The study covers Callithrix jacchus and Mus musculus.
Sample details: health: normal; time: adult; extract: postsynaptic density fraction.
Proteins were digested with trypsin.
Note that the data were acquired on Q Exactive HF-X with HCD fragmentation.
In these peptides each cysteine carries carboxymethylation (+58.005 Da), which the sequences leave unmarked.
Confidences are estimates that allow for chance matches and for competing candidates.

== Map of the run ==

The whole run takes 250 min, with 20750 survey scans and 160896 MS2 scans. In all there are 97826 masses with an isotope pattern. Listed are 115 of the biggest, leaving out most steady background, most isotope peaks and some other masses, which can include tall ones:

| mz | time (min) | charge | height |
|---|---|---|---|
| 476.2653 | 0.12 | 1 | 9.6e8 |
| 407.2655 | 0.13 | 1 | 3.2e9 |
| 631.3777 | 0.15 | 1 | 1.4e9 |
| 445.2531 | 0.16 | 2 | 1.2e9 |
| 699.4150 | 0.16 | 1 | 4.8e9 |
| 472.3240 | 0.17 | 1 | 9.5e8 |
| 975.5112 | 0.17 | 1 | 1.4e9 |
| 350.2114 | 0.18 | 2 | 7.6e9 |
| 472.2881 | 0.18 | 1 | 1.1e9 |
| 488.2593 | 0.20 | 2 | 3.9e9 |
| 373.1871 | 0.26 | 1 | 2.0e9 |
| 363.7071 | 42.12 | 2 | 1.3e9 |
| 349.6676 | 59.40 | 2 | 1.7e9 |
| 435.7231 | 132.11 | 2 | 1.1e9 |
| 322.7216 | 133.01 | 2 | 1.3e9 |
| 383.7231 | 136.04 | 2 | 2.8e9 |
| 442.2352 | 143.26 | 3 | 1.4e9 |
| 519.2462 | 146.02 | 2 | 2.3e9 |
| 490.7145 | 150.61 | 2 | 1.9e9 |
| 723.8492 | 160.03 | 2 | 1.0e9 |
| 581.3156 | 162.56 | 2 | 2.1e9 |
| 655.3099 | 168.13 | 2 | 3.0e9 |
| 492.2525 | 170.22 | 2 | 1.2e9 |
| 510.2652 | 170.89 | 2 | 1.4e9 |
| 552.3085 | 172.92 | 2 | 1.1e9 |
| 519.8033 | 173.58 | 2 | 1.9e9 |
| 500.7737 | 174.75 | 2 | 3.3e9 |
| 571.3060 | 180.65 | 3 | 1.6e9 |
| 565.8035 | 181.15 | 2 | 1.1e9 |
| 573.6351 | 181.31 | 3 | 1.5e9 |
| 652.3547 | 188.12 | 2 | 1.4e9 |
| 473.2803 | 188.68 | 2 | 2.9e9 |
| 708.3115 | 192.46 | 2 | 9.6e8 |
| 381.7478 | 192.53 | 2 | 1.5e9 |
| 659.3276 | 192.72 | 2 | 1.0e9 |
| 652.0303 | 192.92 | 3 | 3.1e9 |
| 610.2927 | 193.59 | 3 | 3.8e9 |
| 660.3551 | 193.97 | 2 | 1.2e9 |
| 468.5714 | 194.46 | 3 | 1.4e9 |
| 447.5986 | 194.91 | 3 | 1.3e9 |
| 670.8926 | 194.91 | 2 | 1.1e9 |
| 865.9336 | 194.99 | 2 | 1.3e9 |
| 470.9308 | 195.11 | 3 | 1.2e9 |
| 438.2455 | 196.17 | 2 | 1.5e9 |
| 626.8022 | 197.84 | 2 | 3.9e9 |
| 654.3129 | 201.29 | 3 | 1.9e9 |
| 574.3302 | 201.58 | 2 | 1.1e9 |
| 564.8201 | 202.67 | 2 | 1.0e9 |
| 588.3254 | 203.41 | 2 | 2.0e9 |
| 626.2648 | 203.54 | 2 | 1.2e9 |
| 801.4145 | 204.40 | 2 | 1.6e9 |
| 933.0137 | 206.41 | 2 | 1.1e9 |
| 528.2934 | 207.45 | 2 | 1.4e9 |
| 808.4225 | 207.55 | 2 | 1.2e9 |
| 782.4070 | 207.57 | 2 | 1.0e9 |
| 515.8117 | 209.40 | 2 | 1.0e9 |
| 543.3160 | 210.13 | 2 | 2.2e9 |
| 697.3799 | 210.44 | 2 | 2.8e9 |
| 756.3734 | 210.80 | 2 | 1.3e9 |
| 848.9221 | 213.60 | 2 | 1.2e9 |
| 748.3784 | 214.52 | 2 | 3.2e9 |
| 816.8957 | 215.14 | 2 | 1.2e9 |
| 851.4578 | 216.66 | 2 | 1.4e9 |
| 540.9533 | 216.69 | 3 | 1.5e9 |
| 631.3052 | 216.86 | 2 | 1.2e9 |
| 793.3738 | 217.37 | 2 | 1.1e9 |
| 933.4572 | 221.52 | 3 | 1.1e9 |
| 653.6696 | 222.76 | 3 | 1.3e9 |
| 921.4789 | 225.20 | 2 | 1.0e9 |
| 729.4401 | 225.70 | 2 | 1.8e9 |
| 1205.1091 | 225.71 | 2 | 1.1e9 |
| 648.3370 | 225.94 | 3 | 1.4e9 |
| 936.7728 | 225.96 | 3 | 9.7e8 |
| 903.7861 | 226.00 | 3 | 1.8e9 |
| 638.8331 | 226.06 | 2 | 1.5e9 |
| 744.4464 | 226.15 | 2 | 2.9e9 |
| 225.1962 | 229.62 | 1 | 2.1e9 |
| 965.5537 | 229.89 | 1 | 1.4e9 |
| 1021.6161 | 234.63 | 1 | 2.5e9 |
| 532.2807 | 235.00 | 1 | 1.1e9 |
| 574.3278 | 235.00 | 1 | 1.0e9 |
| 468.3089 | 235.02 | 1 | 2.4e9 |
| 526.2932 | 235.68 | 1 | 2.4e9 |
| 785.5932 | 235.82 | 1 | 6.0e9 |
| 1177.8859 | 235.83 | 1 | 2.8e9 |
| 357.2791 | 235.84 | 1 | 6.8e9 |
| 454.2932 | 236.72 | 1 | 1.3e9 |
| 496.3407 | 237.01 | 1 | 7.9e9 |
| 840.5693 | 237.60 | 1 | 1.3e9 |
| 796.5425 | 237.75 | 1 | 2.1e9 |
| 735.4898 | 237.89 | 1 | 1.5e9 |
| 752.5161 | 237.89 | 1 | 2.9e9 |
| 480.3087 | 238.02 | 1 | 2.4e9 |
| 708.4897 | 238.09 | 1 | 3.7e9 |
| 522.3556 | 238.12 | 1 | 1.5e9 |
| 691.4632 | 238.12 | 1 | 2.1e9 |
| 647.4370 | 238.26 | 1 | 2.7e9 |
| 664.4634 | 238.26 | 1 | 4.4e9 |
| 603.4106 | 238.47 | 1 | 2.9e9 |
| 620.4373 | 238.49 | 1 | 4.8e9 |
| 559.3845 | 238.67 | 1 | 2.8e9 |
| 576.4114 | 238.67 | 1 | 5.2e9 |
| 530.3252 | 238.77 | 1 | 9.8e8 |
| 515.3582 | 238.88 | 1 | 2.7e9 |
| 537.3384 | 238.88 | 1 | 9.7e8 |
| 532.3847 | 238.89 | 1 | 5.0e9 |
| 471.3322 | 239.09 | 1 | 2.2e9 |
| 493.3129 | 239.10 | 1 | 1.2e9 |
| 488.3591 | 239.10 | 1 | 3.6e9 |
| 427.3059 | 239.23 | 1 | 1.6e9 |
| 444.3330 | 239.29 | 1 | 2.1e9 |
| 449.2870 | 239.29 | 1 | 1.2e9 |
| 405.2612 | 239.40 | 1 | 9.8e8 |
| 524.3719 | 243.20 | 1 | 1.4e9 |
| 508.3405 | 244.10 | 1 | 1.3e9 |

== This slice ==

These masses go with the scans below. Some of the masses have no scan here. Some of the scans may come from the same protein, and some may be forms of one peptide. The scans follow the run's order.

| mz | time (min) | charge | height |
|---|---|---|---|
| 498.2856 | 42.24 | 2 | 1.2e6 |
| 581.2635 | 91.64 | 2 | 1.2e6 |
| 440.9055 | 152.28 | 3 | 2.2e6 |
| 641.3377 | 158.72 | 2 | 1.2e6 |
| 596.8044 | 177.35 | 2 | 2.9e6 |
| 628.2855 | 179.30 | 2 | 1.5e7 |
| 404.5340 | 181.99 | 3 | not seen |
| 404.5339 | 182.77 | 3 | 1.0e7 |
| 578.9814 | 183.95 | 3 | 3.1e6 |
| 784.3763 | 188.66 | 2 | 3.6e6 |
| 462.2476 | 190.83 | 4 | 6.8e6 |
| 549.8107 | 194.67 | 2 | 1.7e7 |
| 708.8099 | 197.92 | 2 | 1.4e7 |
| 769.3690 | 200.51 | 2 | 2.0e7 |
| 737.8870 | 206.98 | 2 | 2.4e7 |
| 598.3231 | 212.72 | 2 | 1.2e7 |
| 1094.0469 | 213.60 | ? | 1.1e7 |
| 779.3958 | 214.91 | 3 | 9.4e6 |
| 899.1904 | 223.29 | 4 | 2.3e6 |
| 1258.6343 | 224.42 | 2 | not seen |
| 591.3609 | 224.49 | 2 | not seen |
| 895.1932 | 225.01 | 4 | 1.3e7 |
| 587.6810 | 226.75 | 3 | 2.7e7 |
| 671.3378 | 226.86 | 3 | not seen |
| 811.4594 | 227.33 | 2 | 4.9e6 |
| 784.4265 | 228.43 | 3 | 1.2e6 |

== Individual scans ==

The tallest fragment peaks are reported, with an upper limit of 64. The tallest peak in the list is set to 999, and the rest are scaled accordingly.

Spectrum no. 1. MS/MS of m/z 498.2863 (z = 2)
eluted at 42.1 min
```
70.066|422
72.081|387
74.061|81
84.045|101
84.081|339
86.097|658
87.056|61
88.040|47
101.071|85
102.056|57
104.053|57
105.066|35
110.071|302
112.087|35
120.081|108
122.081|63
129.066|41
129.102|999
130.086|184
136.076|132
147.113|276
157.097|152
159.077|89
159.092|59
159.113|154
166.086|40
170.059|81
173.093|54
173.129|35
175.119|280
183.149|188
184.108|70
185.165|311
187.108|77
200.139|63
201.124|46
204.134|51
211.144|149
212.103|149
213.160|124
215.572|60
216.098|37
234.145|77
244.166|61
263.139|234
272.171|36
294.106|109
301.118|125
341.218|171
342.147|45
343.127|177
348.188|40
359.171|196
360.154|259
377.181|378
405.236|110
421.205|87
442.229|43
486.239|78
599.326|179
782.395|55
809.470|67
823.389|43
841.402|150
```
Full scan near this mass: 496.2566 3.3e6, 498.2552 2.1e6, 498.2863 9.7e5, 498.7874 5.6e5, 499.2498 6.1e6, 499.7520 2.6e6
Peak identities:
imm(P) 70.07
imm(V) 72.08
imm(L/I) 86.10
imm(H) 110.07
imm(R-NH3) 112.09
a2 159.11
y1 175.12
b2 187.11
y7++ 405.24
y4 486.24
y5 599.33
y7 809.47
Best match: SVPIISHSR (95%)

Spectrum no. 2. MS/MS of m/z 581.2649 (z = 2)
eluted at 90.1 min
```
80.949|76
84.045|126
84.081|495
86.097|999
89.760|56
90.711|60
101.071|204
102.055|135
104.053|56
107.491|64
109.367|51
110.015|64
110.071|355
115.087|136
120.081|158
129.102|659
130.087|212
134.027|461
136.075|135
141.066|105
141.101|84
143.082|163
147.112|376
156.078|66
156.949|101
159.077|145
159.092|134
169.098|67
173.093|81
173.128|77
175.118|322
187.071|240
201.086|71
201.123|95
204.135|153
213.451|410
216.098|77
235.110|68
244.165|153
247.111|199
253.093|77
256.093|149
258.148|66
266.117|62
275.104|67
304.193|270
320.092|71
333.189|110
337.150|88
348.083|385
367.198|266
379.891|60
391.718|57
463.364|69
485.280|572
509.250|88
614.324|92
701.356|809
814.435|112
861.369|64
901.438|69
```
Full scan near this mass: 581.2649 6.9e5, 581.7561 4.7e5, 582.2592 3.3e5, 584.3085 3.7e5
Peak identities:
imm(E-H2O) 84.05
imm(L/I) 86.10
imm(E) 102.06
a2 159.08
y1 175.12
b2 187.07
a3 320.09
b3 348.08
y4 485.28
y5 614.32
y6 701.36
y7 814.44
Best match: ADCISEPVNR (99%)

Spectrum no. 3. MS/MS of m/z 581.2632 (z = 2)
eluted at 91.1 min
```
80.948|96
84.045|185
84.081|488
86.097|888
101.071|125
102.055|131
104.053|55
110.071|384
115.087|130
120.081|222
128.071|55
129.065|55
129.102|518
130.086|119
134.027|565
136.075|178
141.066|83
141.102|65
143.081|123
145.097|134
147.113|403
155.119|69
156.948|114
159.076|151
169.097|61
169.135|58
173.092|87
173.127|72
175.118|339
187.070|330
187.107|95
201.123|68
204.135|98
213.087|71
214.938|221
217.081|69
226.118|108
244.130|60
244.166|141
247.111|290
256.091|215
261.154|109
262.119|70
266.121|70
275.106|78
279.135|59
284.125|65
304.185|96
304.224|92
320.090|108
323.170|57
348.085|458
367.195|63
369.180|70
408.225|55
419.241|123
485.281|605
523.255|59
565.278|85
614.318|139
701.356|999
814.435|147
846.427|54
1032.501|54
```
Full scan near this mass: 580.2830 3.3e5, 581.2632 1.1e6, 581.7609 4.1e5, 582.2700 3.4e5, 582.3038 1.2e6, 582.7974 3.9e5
Same precursor as scan 2. Shared peaks include that scan's b2, b3, y1, y4, y5, y6 and y7.
Peak identities:
imm(E-H2O) 84.05
imm(L/I) 86.10
imm(E) 102.06
a2 159.08
y1 175.12
b2 187.07
a3 320.09
b3 348.09
y4 485.28
y5 614.32
y6 701.36
y7 814.44
Best match: ADCISEPVNR (99%)

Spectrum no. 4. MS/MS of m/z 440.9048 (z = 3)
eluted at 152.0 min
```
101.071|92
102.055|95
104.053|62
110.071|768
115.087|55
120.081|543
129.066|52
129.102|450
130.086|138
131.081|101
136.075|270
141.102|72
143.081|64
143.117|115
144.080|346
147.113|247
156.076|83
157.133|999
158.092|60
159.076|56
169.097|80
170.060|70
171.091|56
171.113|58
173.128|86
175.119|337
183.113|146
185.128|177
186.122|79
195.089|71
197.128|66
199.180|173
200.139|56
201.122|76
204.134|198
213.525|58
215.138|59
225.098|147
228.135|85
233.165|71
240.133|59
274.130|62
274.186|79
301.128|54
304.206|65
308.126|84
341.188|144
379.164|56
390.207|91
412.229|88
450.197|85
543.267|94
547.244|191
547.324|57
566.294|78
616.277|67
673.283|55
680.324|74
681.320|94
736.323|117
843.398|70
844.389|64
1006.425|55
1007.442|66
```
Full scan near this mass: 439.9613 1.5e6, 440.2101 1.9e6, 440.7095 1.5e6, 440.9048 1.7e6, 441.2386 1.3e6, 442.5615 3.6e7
Peak identities:
imm(F) 120.08
y1-H2O 129.10
y1-NH3 130.09
y1 147.11
b2-NH3 183.11
b2 200.14
y5++ 274.13
y2 308.13
y3 379.16
y4 450.20
y5 547.24
b5 547.32
Best match: KATVFLNPAACK (99%)

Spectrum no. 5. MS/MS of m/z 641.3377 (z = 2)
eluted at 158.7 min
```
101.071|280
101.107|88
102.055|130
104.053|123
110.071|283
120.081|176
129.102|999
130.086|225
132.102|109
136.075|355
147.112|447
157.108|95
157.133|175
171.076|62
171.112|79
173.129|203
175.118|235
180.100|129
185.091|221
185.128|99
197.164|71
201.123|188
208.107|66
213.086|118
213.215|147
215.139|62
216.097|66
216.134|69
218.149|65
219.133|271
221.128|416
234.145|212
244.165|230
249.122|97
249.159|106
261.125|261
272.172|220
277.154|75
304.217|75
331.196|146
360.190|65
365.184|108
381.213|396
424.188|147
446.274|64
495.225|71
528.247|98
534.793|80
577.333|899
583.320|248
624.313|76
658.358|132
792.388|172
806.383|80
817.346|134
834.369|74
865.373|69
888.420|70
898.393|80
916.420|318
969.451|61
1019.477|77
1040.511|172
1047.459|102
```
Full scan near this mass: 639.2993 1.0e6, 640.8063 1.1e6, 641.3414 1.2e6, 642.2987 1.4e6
Peak identities:
imm(K) 101.11
y1-H2O 129.10
y1-NH3 130.09
y1 147.11
a2 185.09
b2 213.09
y3 446.27
b5 495.23
y9++ 534.79
y10++ 583.32
y5 658.36
Best match: DPPNAKPDWLK with an M+1 precursor (99%)

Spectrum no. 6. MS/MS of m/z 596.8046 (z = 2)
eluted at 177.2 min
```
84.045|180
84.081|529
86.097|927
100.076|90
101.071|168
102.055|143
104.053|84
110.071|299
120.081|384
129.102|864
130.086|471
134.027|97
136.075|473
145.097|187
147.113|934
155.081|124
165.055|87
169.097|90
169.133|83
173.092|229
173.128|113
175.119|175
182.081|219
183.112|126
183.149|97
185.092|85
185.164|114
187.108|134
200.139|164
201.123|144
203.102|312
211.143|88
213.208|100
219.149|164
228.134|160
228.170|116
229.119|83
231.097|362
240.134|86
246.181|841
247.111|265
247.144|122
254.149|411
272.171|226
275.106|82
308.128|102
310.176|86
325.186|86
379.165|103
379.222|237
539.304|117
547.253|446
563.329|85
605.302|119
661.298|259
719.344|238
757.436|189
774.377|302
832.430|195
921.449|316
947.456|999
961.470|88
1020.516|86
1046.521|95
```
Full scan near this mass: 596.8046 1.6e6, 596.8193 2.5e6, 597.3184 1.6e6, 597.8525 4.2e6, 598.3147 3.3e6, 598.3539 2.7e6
Against scan 4, this peptide measures about 128.10 Da lighter. The peaks in common include that scan's y1, y2, y3 and y5.
Peak identities:
imm(K-NH3) 84.08
imm(L/I) 86.10
imm(F) 120.08
y1-H2O 129.10
y1-NH3 130.09
a2 145.10
y1 147.11
b2-H2O 155.08
b2 173.09
internal PAA 240.13
b3-H2O 254.15
y2 308.13
internal LNP 325.19
y3 379.17
y5 547.25
y6 661.30
y7 774.38
y8 921.45
y9 1020.52
Best match: ATVFLNPAACK (99%)

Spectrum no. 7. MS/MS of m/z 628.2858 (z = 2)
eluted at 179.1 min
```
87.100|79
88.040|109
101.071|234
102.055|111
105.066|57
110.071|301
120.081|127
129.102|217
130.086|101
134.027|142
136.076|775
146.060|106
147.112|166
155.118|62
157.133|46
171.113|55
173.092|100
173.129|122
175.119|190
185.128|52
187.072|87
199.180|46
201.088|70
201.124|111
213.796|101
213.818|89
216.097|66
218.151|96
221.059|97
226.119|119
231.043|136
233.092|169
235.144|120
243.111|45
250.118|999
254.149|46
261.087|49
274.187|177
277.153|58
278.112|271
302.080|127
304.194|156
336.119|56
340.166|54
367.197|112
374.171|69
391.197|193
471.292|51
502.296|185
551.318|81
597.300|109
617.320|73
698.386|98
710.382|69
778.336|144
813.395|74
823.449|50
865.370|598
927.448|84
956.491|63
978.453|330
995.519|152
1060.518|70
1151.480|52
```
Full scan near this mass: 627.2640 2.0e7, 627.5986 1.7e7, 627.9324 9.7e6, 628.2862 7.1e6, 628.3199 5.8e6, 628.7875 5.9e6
Peak identities:
imm(D) 88.04
imm(E) 102.06
imm(Y) 136.08
internal LS-CO 173.13
y1 175.12
internal LS 201.12
a2 250.12
b2-NH3 261.09
y2 274.19
internal YL 277.15
b2 278.11
b3-NH3 374.17
b3 391.20
y4 502.30
y5 617.32
y6 778.34
y7 865.37
y8 978.45
Best match: NYLSCDVEVR (99%)

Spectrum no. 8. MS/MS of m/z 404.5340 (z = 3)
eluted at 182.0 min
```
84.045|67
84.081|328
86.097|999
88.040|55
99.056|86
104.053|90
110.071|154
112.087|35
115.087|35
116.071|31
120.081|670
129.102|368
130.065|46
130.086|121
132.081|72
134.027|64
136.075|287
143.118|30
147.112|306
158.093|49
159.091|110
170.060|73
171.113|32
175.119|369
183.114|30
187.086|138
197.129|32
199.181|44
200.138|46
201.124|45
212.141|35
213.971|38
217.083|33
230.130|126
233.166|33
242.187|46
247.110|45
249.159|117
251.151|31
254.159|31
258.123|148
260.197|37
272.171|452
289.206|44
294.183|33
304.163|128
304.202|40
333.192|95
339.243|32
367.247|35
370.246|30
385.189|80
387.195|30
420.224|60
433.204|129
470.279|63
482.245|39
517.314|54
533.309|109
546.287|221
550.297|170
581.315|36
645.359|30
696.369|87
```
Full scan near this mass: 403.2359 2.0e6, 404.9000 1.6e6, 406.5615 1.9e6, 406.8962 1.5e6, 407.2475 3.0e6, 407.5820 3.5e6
Peak identities:
imm(Q-NH3) 84.05
imm(K-NH3) 84.08
imm(L/I) 86.10
imm(D) 88.04
imm(R-NH3) 112.09
imm(F) 120.08
y1-NH3 158.09
y1 175.12
b2 242.19
y2-H2O 254.16
y2 272.17
b3 370.25
y3 387.20
b4 517.31
Best match: KLQFFCDPR (98%)

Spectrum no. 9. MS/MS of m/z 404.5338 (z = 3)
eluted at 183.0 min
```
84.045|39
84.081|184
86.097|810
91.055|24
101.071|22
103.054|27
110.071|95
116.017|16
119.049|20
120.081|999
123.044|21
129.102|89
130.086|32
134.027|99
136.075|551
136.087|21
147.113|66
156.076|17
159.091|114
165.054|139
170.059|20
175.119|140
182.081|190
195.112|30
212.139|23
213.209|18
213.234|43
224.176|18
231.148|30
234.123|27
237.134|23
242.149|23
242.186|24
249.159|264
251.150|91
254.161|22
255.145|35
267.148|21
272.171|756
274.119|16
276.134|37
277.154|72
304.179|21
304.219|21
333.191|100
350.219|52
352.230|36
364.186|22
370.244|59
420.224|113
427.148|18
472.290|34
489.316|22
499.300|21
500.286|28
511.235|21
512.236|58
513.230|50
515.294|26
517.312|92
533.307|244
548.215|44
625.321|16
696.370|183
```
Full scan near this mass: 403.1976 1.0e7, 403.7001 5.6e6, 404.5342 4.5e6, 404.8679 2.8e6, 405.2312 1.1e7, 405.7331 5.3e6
Same precursor as scan 8. The peaks in common include scan 8's b2, b3, b4, y1 and y2.
Peak identities:
imm(Q-NH3) 84.05
imm(K-NH3) 84.08
imm(L/I) 86.10
imm(Q) 101.07
imm(F) 120.08
y1 175.12
b2-H2O 224.18
internal LQ 242.15
b2 242.19
y2-H2O 254.16
y2-NH3 255.15
y2 272.17
internal QF 276.13
b3-H2O 352.23
b3 370.24
a4 489.32
b4-H2O 499.30
b4-NH3 500.29
b4 517.31
y4 548.22
Best match: KLQFFCDPR (99%)

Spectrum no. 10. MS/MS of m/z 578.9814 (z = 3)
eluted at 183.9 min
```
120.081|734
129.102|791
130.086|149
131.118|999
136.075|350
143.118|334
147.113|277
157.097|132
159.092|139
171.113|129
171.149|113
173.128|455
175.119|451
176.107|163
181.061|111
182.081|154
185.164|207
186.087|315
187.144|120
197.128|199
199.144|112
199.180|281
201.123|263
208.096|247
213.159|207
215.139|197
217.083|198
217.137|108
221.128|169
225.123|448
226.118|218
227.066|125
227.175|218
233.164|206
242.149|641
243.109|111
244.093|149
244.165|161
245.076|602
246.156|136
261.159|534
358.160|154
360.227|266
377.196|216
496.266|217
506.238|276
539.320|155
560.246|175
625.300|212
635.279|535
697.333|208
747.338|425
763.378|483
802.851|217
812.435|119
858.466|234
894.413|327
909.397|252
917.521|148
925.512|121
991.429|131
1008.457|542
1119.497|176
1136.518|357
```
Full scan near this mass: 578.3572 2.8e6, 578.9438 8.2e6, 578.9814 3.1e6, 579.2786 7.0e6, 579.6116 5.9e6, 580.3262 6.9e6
Peak identities:
y1 175.12
b4-NH3++ 197.13
b5-NH3++ 261.16
y4 496.27
y6 697.33
b7 812.44
b8 925.51
Best match: KALPQICLLSNPHSR (90%)
Looks chimeric with: LQDEIQNMKEEMAR, 3+, precursor 578.94. Ions: b2 242.15, y2 246.16, y3 377.20, y4 506.24, y5 635.28, y6 763.38, y7 894.41, y8 1008.46, y9 1136.52

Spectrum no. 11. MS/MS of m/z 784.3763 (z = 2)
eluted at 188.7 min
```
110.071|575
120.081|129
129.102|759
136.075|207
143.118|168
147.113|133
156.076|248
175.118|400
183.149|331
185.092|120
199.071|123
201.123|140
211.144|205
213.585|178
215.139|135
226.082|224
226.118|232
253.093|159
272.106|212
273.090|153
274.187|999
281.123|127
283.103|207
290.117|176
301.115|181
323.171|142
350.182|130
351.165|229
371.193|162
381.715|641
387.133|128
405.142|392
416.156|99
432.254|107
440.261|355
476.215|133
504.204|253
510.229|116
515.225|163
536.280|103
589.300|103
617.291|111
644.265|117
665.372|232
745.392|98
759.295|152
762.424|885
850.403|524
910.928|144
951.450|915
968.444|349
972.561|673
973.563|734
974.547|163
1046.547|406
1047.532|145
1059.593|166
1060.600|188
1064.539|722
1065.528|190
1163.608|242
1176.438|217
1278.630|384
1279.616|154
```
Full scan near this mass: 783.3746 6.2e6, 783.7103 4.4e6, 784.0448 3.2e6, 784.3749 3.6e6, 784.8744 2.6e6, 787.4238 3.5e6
Peak identities:
imm(F) 120.08
y1 175.12
b2-H2O 272.11
b2-NH3 273.09
y2 274.19
b2 290.12
b6-NH3++ 351.17
b3-H2O 387.13
b3 405.14
y4 536.28
a5 589.30
b5 617.29
y7 850.40
y8 951.45
y9 1064.54
y10 1163.61
y11 1278.63
Best match: CKDVLTGQEFDVR (99%)
Looks chimeric with: HDYVEDSSEGGLSPLPPQPPAR, 3+, precursor 783.38. Ions: b2 253.09, b3 416.16, y4 440.26, b4 515.23, b5 644.27, y6 665.37, b6 759.30, y7 762.42, y9 972.56, y10 1059.59, b11 1176.44

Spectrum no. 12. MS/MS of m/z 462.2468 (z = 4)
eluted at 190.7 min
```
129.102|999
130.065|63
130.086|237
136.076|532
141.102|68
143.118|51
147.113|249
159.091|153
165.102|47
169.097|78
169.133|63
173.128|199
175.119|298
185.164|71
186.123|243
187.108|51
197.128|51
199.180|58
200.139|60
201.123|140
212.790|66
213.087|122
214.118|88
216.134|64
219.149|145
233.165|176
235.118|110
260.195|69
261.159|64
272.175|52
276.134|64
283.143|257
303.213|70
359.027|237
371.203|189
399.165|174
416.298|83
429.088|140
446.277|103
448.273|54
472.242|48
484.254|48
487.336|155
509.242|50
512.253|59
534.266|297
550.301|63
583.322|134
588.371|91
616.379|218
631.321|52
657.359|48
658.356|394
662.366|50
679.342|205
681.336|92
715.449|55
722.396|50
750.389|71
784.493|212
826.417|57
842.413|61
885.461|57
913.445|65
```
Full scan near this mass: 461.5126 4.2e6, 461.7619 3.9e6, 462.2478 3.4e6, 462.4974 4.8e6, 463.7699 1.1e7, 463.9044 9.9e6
Peak identities:
y1-H2O 129.10
y1-NH3 130.09
imm(Y) 136.08
y1 147.11
imm(W) 159.09
y2 260.20
a2 283.14
internal VRD 371.20
internal PDW 399.17
y3 446.28
internal PDWL 512.25
internal YVRD 534.27
y10++ 583.32
y5 658.36
b5 681.34
Best match: FYVRDPPNAKPDWLK (90%)

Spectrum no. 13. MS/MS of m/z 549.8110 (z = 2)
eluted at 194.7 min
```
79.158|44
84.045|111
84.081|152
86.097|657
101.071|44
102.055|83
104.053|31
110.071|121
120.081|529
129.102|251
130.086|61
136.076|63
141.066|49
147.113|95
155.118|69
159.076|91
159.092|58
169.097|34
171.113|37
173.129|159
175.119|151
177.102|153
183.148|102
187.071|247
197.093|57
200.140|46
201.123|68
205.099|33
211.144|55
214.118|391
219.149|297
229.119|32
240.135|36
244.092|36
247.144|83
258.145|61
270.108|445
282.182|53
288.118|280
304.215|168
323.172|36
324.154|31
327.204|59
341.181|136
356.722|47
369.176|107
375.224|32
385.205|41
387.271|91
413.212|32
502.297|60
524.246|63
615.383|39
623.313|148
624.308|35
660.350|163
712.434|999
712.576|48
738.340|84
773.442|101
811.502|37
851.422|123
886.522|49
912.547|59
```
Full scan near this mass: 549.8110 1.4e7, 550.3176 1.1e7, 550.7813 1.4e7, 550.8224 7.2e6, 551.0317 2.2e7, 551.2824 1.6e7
Peak identities:
imm(E-H2O) 84.05
imm(L/I) 86.10
imm(E) 102.06
a2 159.08
internal TV-CO 173.13
y1 175.12
internal PL-CO 183.15
b2 187.07
internal TV 201.12
internal PL 211.14
internal LD 229.12
b3-H2O 270.11
b3 288.12
y6++ 356.72
b4-H2O 369.18
y3 387.27
y4 502.30
y5 615.38
y6 712.43
y7 811.50
y8 912.55
Best match: GETVPLDVLR (99%)
Looks chimeric with: VNILGEVVEK, 2+, precursor 550.32. Ions: y1 147.11, b2 214.12, b3 327.20, y3 375.22, y6 660.35, y7 773.44, y8 886.52

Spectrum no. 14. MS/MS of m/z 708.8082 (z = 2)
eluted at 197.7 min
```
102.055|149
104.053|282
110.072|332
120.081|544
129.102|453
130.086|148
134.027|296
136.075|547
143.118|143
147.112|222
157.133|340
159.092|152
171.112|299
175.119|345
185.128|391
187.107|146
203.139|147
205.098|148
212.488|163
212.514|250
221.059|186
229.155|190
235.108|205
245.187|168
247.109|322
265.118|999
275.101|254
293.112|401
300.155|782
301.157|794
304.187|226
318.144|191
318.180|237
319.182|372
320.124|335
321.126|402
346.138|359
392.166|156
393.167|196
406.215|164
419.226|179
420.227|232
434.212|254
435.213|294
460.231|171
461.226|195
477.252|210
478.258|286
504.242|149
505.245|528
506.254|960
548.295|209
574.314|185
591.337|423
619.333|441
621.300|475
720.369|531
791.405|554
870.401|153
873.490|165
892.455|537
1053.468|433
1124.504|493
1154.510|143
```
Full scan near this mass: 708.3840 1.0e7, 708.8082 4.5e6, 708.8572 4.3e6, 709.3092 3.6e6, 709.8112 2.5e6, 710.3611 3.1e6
Peak identities:
a1 102.06
imm(M) 104.05
imm(Y) 136.08
y1 175.12
a2 265.12
b2-H2O 275.10
b2 293.11
b3-H2O 346.14
y5 621.30
y6 720.37
y7 791.41
y8 892.46
y9 1053.47
y10 1124.50
Best match: EYACTAVDMISR (99%)

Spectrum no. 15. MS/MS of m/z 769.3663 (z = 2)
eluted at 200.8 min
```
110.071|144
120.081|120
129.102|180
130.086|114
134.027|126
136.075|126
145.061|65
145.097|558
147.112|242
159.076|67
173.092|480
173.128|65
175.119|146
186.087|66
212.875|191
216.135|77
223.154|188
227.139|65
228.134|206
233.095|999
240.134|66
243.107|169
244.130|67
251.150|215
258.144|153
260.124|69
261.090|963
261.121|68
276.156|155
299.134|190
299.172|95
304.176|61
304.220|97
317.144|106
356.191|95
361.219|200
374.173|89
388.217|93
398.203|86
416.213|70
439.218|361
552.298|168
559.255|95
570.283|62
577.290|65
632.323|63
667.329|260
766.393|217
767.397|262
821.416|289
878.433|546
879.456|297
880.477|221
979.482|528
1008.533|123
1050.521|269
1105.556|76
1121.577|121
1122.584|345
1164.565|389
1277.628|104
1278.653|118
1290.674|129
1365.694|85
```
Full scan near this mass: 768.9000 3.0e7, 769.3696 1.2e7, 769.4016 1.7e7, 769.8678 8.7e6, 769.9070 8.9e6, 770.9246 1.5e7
Peak identities:
imm(F) 120.08
a1 134.03
y1 175.12
a2 233.10
b2 261.09
internal INA 299.17
y3 361.22
b3 374.17
b5 559.26
y5 577.29
y7 821.42
y8 878.43
y9 979.48
y10 1050.52
y11 1164.57
y12 1277.63
Best match: CVINATGPFTDSVR (99%)
Looks chimeric with: TASGVNQLVDIYEK, 2+, precursor 768.90. Ions: y1 147.11, b2 173.09, b3 260.12, y2 276.16, b4 317.14, b5 416.21, y3 439.22, y5 667.33, y6 766.39, y9 1121.58

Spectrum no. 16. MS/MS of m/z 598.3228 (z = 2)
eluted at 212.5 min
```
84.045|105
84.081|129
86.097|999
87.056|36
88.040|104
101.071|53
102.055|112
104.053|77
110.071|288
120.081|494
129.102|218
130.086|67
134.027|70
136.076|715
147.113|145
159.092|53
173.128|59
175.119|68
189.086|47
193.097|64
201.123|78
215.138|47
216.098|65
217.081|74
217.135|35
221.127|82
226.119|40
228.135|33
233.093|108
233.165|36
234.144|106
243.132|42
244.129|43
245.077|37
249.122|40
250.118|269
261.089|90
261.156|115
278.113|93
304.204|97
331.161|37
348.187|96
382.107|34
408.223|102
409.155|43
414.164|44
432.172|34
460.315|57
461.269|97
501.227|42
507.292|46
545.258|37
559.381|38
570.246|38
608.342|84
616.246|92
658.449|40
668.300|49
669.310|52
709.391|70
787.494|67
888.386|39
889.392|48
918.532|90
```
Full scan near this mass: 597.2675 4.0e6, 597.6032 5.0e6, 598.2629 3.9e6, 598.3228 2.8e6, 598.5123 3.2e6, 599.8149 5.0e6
Peak identities:
imm(E-H2O) 84.05
imm(K-NH3) 84.08
imm(L/I) 86.10
a1 87.06
imm(E) 102.06
imm(M) 104.05
y1-H2O 129.10
y1-NH3 130.09
imm(Y) 136.08
y1 147.11
internal SL-CO 173.13
internal SL 201.12
a2 250.12
b2-NH3 261.09
b2 278.11
b3 409.16
y4 460.32
y5 559.38
y6 658.45
y7 787.49
y8 918.53
Best match: NYMEVVSLLK (90%)

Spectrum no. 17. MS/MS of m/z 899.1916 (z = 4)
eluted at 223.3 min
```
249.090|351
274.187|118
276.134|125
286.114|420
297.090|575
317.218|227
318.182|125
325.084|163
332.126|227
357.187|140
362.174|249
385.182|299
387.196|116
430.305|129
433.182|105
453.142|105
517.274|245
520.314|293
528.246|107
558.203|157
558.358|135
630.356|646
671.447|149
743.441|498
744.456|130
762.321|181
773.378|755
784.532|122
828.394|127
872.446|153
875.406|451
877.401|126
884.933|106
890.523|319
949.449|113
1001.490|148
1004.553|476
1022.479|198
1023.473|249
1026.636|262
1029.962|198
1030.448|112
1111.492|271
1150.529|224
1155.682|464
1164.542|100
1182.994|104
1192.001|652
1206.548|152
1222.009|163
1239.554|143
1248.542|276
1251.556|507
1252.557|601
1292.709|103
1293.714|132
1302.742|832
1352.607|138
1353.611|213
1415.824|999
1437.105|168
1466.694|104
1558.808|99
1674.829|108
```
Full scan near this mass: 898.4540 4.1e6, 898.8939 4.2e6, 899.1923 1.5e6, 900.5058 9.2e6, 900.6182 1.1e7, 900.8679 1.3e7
Peak identities:
b2 249.09
y2 274.19
b3 362.17
y4 517.27
y5 630.36
y6 743.44
y8 1004.55
y14 1674.83
Best match: M[+15.9949]TIAGTTDTPTDITHHPIPSEEDINFILNEVR (90%)

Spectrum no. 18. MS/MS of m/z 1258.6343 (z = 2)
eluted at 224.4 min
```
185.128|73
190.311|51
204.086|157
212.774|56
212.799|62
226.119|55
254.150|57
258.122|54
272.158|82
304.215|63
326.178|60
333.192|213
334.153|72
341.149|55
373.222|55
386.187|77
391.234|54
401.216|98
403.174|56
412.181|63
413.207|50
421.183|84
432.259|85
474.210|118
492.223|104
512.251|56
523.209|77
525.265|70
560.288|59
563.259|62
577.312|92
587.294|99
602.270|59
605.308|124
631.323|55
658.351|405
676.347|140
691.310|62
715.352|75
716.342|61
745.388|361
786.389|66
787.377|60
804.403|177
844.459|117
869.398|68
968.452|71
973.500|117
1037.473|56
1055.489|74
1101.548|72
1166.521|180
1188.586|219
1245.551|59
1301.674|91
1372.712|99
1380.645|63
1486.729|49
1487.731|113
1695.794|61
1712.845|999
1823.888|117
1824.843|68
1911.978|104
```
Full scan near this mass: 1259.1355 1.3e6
Peak identities:
b2 185.13
internal QP 226.12
b3-H2O 254.15
internal WA 258.12
b3 272.16
y2 333.19
internal FW 334.15
b4-H2O 401.22
internal PQDA 412.18
y3 432.26
internal ASFW 492.22
internal PEVW 512.25
internal PQDAL 525.27
a5 577.31
b5-H2O 587.29
b5 605.31
y5 658.35
b6 676.35
y6 745.39
b7-H2O 786.39
b7-NH3 787.38
b7 804.40
y7 844.46
y8 973.50
y9 1101.55
y10 1188.59
y11 1301.67
y12 1372.71
y13 1487.73
y15 1712.85
y16-NH3 1823.89
Best match: LASFWAQPQDALSQEVSPEVWK (90%)

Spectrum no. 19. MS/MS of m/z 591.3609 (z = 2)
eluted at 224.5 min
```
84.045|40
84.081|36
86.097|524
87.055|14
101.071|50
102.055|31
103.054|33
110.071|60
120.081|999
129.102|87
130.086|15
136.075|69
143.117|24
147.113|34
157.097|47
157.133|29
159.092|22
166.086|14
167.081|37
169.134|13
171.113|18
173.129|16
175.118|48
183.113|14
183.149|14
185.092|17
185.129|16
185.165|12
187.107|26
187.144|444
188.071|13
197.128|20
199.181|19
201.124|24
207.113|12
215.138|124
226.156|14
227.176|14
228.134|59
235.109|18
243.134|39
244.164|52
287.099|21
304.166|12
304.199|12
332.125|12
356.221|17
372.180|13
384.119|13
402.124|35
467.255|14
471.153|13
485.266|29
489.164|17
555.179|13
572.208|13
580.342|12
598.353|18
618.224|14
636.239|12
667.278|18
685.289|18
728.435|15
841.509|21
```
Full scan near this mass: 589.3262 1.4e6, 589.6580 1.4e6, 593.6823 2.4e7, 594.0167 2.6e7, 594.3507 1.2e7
Peak identities:
imm(E-H2O) 84.05
imm(K-NH3) 84.08
imm(L/I) 86.10
imm(E) 102.06
a2 129.10
y1-NH3 130.09
y1 147.11
b2 157.10
y2-H2O 226.16
b3 228.13
y2 244.16
y7 841.51
Best match: GVALLEELLPK (98%)

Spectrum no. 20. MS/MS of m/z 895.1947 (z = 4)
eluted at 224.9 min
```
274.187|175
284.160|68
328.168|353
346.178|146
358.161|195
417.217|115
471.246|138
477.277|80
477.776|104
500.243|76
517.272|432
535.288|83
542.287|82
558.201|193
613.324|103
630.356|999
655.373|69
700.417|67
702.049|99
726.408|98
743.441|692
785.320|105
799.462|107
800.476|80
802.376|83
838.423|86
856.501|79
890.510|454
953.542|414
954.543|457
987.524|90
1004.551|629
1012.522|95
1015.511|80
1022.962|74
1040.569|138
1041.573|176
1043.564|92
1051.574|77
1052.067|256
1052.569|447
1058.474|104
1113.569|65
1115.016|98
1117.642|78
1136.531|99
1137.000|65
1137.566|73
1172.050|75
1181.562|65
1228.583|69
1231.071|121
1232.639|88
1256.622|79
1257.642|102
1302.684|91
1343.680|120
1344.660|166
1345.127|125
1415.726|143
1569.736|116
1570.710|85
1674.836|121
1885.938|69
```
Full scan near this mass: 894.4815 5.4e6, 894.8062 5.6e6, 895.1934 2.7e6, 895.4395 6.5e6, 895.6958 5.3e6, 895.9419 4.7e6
Compared with scan 17, this peptide measures about 15.99 Da lighter. The peaks in common include scan 17's y2, y4, y5, y6, y8 and y14. Moved by the same mass: that scan's b3 to 346.18.
Peak identities:
y2 274.19
b3-H2O 328.17
b3 346.18
internal EDI 358.16
b4 417.22
y4-NH3 500.24
y4 517.27
internal PSEED 558.20
y5 630.36
y6-NH3 726.41
y6 743.44
y7 890.51
y8-NH3 987.52
y8 1004.55
y9 1117.64
b23++ 1231.07
y23++ 1343.68
y14 1674.84
Best match: MTIAGTTDTPTDITHHPIPSEEDINFILNEVR (90%)

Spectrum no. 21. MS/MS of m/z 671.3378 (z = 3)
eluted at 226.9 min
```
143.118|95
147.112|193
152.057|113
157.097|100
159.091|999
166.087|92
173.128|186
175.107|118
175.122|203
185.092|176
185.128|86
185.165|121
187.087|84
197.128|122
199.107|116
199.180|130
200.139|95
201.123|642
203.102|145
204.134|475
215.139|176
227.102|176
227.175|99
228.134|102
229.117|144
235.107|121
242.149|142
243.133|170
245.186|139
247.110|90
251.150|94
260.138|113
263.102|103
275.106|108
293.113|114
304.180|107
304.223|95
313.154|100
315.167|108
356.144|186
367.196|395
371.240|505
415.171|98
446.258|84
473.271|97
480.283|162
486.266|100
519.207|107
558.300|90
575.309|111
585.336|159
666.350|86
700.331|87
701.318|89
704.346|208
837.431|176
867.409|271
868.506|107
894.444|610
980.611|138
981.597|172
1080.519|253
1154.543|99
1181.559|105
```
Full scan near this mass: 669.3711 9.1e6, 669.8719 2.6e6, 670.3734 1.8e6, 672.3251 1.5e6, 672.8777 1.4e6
Peak identities:
y1 147.11
imm(W) 159.09
a2 175.11
b2-H2O 185.09
b2 203.10
y2 204.13
internal AGL 242.15
b4-H2O 313.15
y3 367.20
internal WGGN 415.17
y4 480.28
y5 666.35
b7-H2O 700.33
y7 837.43
y8 894.44
y9 1080.52
y10 1181.56
Best match: TTAGLCLLTWGGNWLYGK (99%)

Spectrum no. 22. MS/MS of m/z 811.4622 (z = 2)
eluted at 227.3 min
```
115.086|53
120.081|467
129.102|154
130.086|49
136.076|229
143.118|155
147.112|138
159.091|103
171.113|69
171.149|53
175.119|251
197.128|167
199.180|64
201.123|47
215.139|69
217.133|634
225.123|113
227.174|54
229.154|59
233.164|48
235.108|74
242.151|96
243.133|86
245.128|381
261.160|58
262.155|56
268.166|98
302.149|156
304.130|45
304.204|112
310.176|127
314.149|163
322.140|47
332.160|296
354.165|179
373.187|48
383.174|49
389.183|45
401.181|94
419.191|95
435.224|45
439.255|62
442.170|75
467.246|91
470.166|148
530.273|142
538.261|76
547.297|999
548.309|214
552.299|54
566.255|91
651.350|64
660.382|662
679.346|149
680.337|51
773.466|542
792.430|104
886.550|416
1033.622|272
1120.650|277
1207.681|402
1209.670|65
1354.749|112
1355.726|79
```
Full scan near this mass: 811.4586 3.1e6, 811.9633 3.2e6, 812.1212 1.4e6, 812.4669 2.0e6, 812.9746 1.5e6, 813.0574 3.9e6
Peak identities:
imm(F) 120.08
a2 143.12
b2 171.11
y1 175.12
internal LI-CO 199.18
internal PF-CO 217.13
internal LI 227.17
internal FL-CO 233.16
internal FS 235.11
internal PF 245.13
internal FL 261.16
b3 268.17
internal FSS-H2O 304.13
internal PFS-H2O 314.15
internal FSS 322.14
internal PFS 332.16
internal PFQ 373.19
internal PFSS 419.19
internal SSFL 435.22
y4-NH3 530.27
y4 547.30
y5 660.38
internal PFSSFL 679.35
y6 773.47
y7 886.55
y8 1033.62
y9 1120.65
y10 1207.68
y11 1354.75
Best match: GLPFSSFLILPFQR (99%)

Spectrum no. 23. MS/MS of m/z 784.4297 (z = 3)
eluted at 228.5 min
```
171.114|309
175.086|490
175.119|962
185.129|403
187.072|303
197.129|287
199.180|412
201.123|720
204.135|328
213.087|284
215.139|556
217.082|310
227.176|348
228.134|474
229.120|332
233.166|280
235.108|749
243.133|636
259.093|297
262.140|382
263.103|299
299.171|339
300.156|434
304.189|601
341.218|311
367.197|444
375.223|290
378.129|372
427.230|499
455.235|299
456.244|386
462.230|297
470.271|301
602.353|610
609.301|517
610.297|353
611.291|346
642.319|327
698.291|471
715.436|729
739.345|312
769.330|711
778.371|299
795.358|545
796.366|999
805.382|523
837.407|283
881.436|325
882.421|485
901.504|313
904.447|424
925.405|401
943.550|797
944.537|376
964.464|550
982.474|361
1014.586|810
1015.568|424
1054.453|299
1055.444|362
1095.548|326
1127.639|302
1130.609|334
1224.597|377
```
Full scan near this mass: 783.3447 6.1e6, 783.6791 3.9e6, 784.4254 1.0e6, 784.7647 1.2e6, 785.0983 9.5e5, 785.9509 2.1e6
Peak identities:
b2 171.11
y2 262.14
b3 299.17
internal LAD 300.16
internal ILN 341.22
y3 375.22
b4 427.23
internal DILN 456.24
y5 602.35
y6 715.44
b8 881.44
y8 943.55
b9-H2O 964.46
b9 982.47
y9 1014.59
b11 1224.60
Best match: VAQQPDELTLELADILNILDK (99%)

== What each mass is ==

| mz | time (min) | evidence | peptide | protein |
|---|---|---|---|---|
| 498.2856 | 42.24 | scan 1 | SVPIISHSR | NGEF |
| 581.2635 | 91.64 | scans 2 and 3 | ADCISEPVNR | GPD2 |
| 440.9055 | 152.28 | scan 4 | KATVFLNPAACK | AGK |
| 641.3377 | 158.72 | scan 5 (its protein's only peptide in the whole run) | DPPNAKPDWLK with an M+1 precursor | NDUFC1 (rests on one peptide) |
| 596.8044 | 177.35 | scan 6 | ATVFLNPAACK | AGK |
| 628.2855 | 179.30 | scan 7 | NYLSCDVEVR | GPD2 |
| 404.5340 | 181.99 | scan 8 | KLQFFCDPR | AGK |
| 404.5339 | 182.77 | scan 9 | KLQFFCDPR | AGK |
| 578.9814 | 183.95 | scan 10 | KALPQICLLSNPHSR | NGEF |
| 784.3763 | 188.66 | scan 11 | CKDVLTGQEFDVR | GPD2 |
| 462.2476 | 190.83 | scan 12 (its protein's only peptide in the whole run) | FYVRDPPNAKPDWLK | NDUFC1 (rests on one peptide) |
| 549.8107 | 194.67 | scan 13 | GETVPLDVLR | AGK |
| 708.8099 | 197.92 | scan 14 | EYACTAVDMISR | GPD2 |
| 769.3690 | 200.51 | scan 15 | CVINATGPFTDSVR | GPD2 |
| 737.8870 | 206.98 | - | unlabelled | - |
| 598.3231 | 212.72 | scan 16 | NYMEVVSLLK | GPD2 |
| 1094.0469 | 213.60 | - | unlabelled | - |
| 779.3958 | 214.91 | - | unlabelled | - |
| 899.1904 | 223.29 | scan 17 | M[+15.9949]TIAGTTDTPTDITHHPIPSEEDINFILNEVR | GPD2 |
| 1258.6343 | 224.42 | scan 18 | LASFWAQPQDALSQEVSPEVWK | AGK |
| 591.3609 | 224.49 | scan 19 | GVALLEELLPK | FIS1 |
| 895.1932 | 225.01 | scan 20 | MTIAGTTDTPTDITHHPIPSEEDINFILNEVR | GPD2 |
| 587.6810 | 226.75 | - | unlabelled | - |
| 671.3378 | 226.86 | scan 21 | TTAGLCLLTWGGNWLYGK | AGK |
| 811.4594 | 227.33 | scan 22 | GLPFSSFLILPFQR | NGEF |
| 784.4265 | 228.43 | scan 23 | VAQQPDELTLELADILNILDK | NGEF |

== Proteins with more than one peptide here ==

- Scans 1, 10, 22 and 23: 4 peptides of Ephexin-1 (NGEF, F6WDT5). These scans cover residues 231-245, 399-412, 477-485 and 621-641 of its 707 residues.
- Scans 2, 3, 7, 11, 14, 15, 16, 17 and 20: 7 peptides of Glycerol-3-phosphate dehydrogenase (GPD2, U3DE23). These scans cover residues 43-52, 245-254, 270-282, 285-298, 349-390 and 543-554 of its 727 residues.
- Scans 4, 6, 8, 9, 13, 18 and 21: 6 peptides of Acylglycerol kinase, mitochondrial (AGK, U3CSI9). These scans cover residues 15-32, 62-73, 185-194, 283-304 and 403-411 of its 421 residues.
- Scans 5 and 12: 2 peptides of NADH dehydrogenase [ubiquinone] 1 subunit C1, mitochondrial (NDUFC1, F7IC73). These scans cover residues 29-43 of its 76 residues.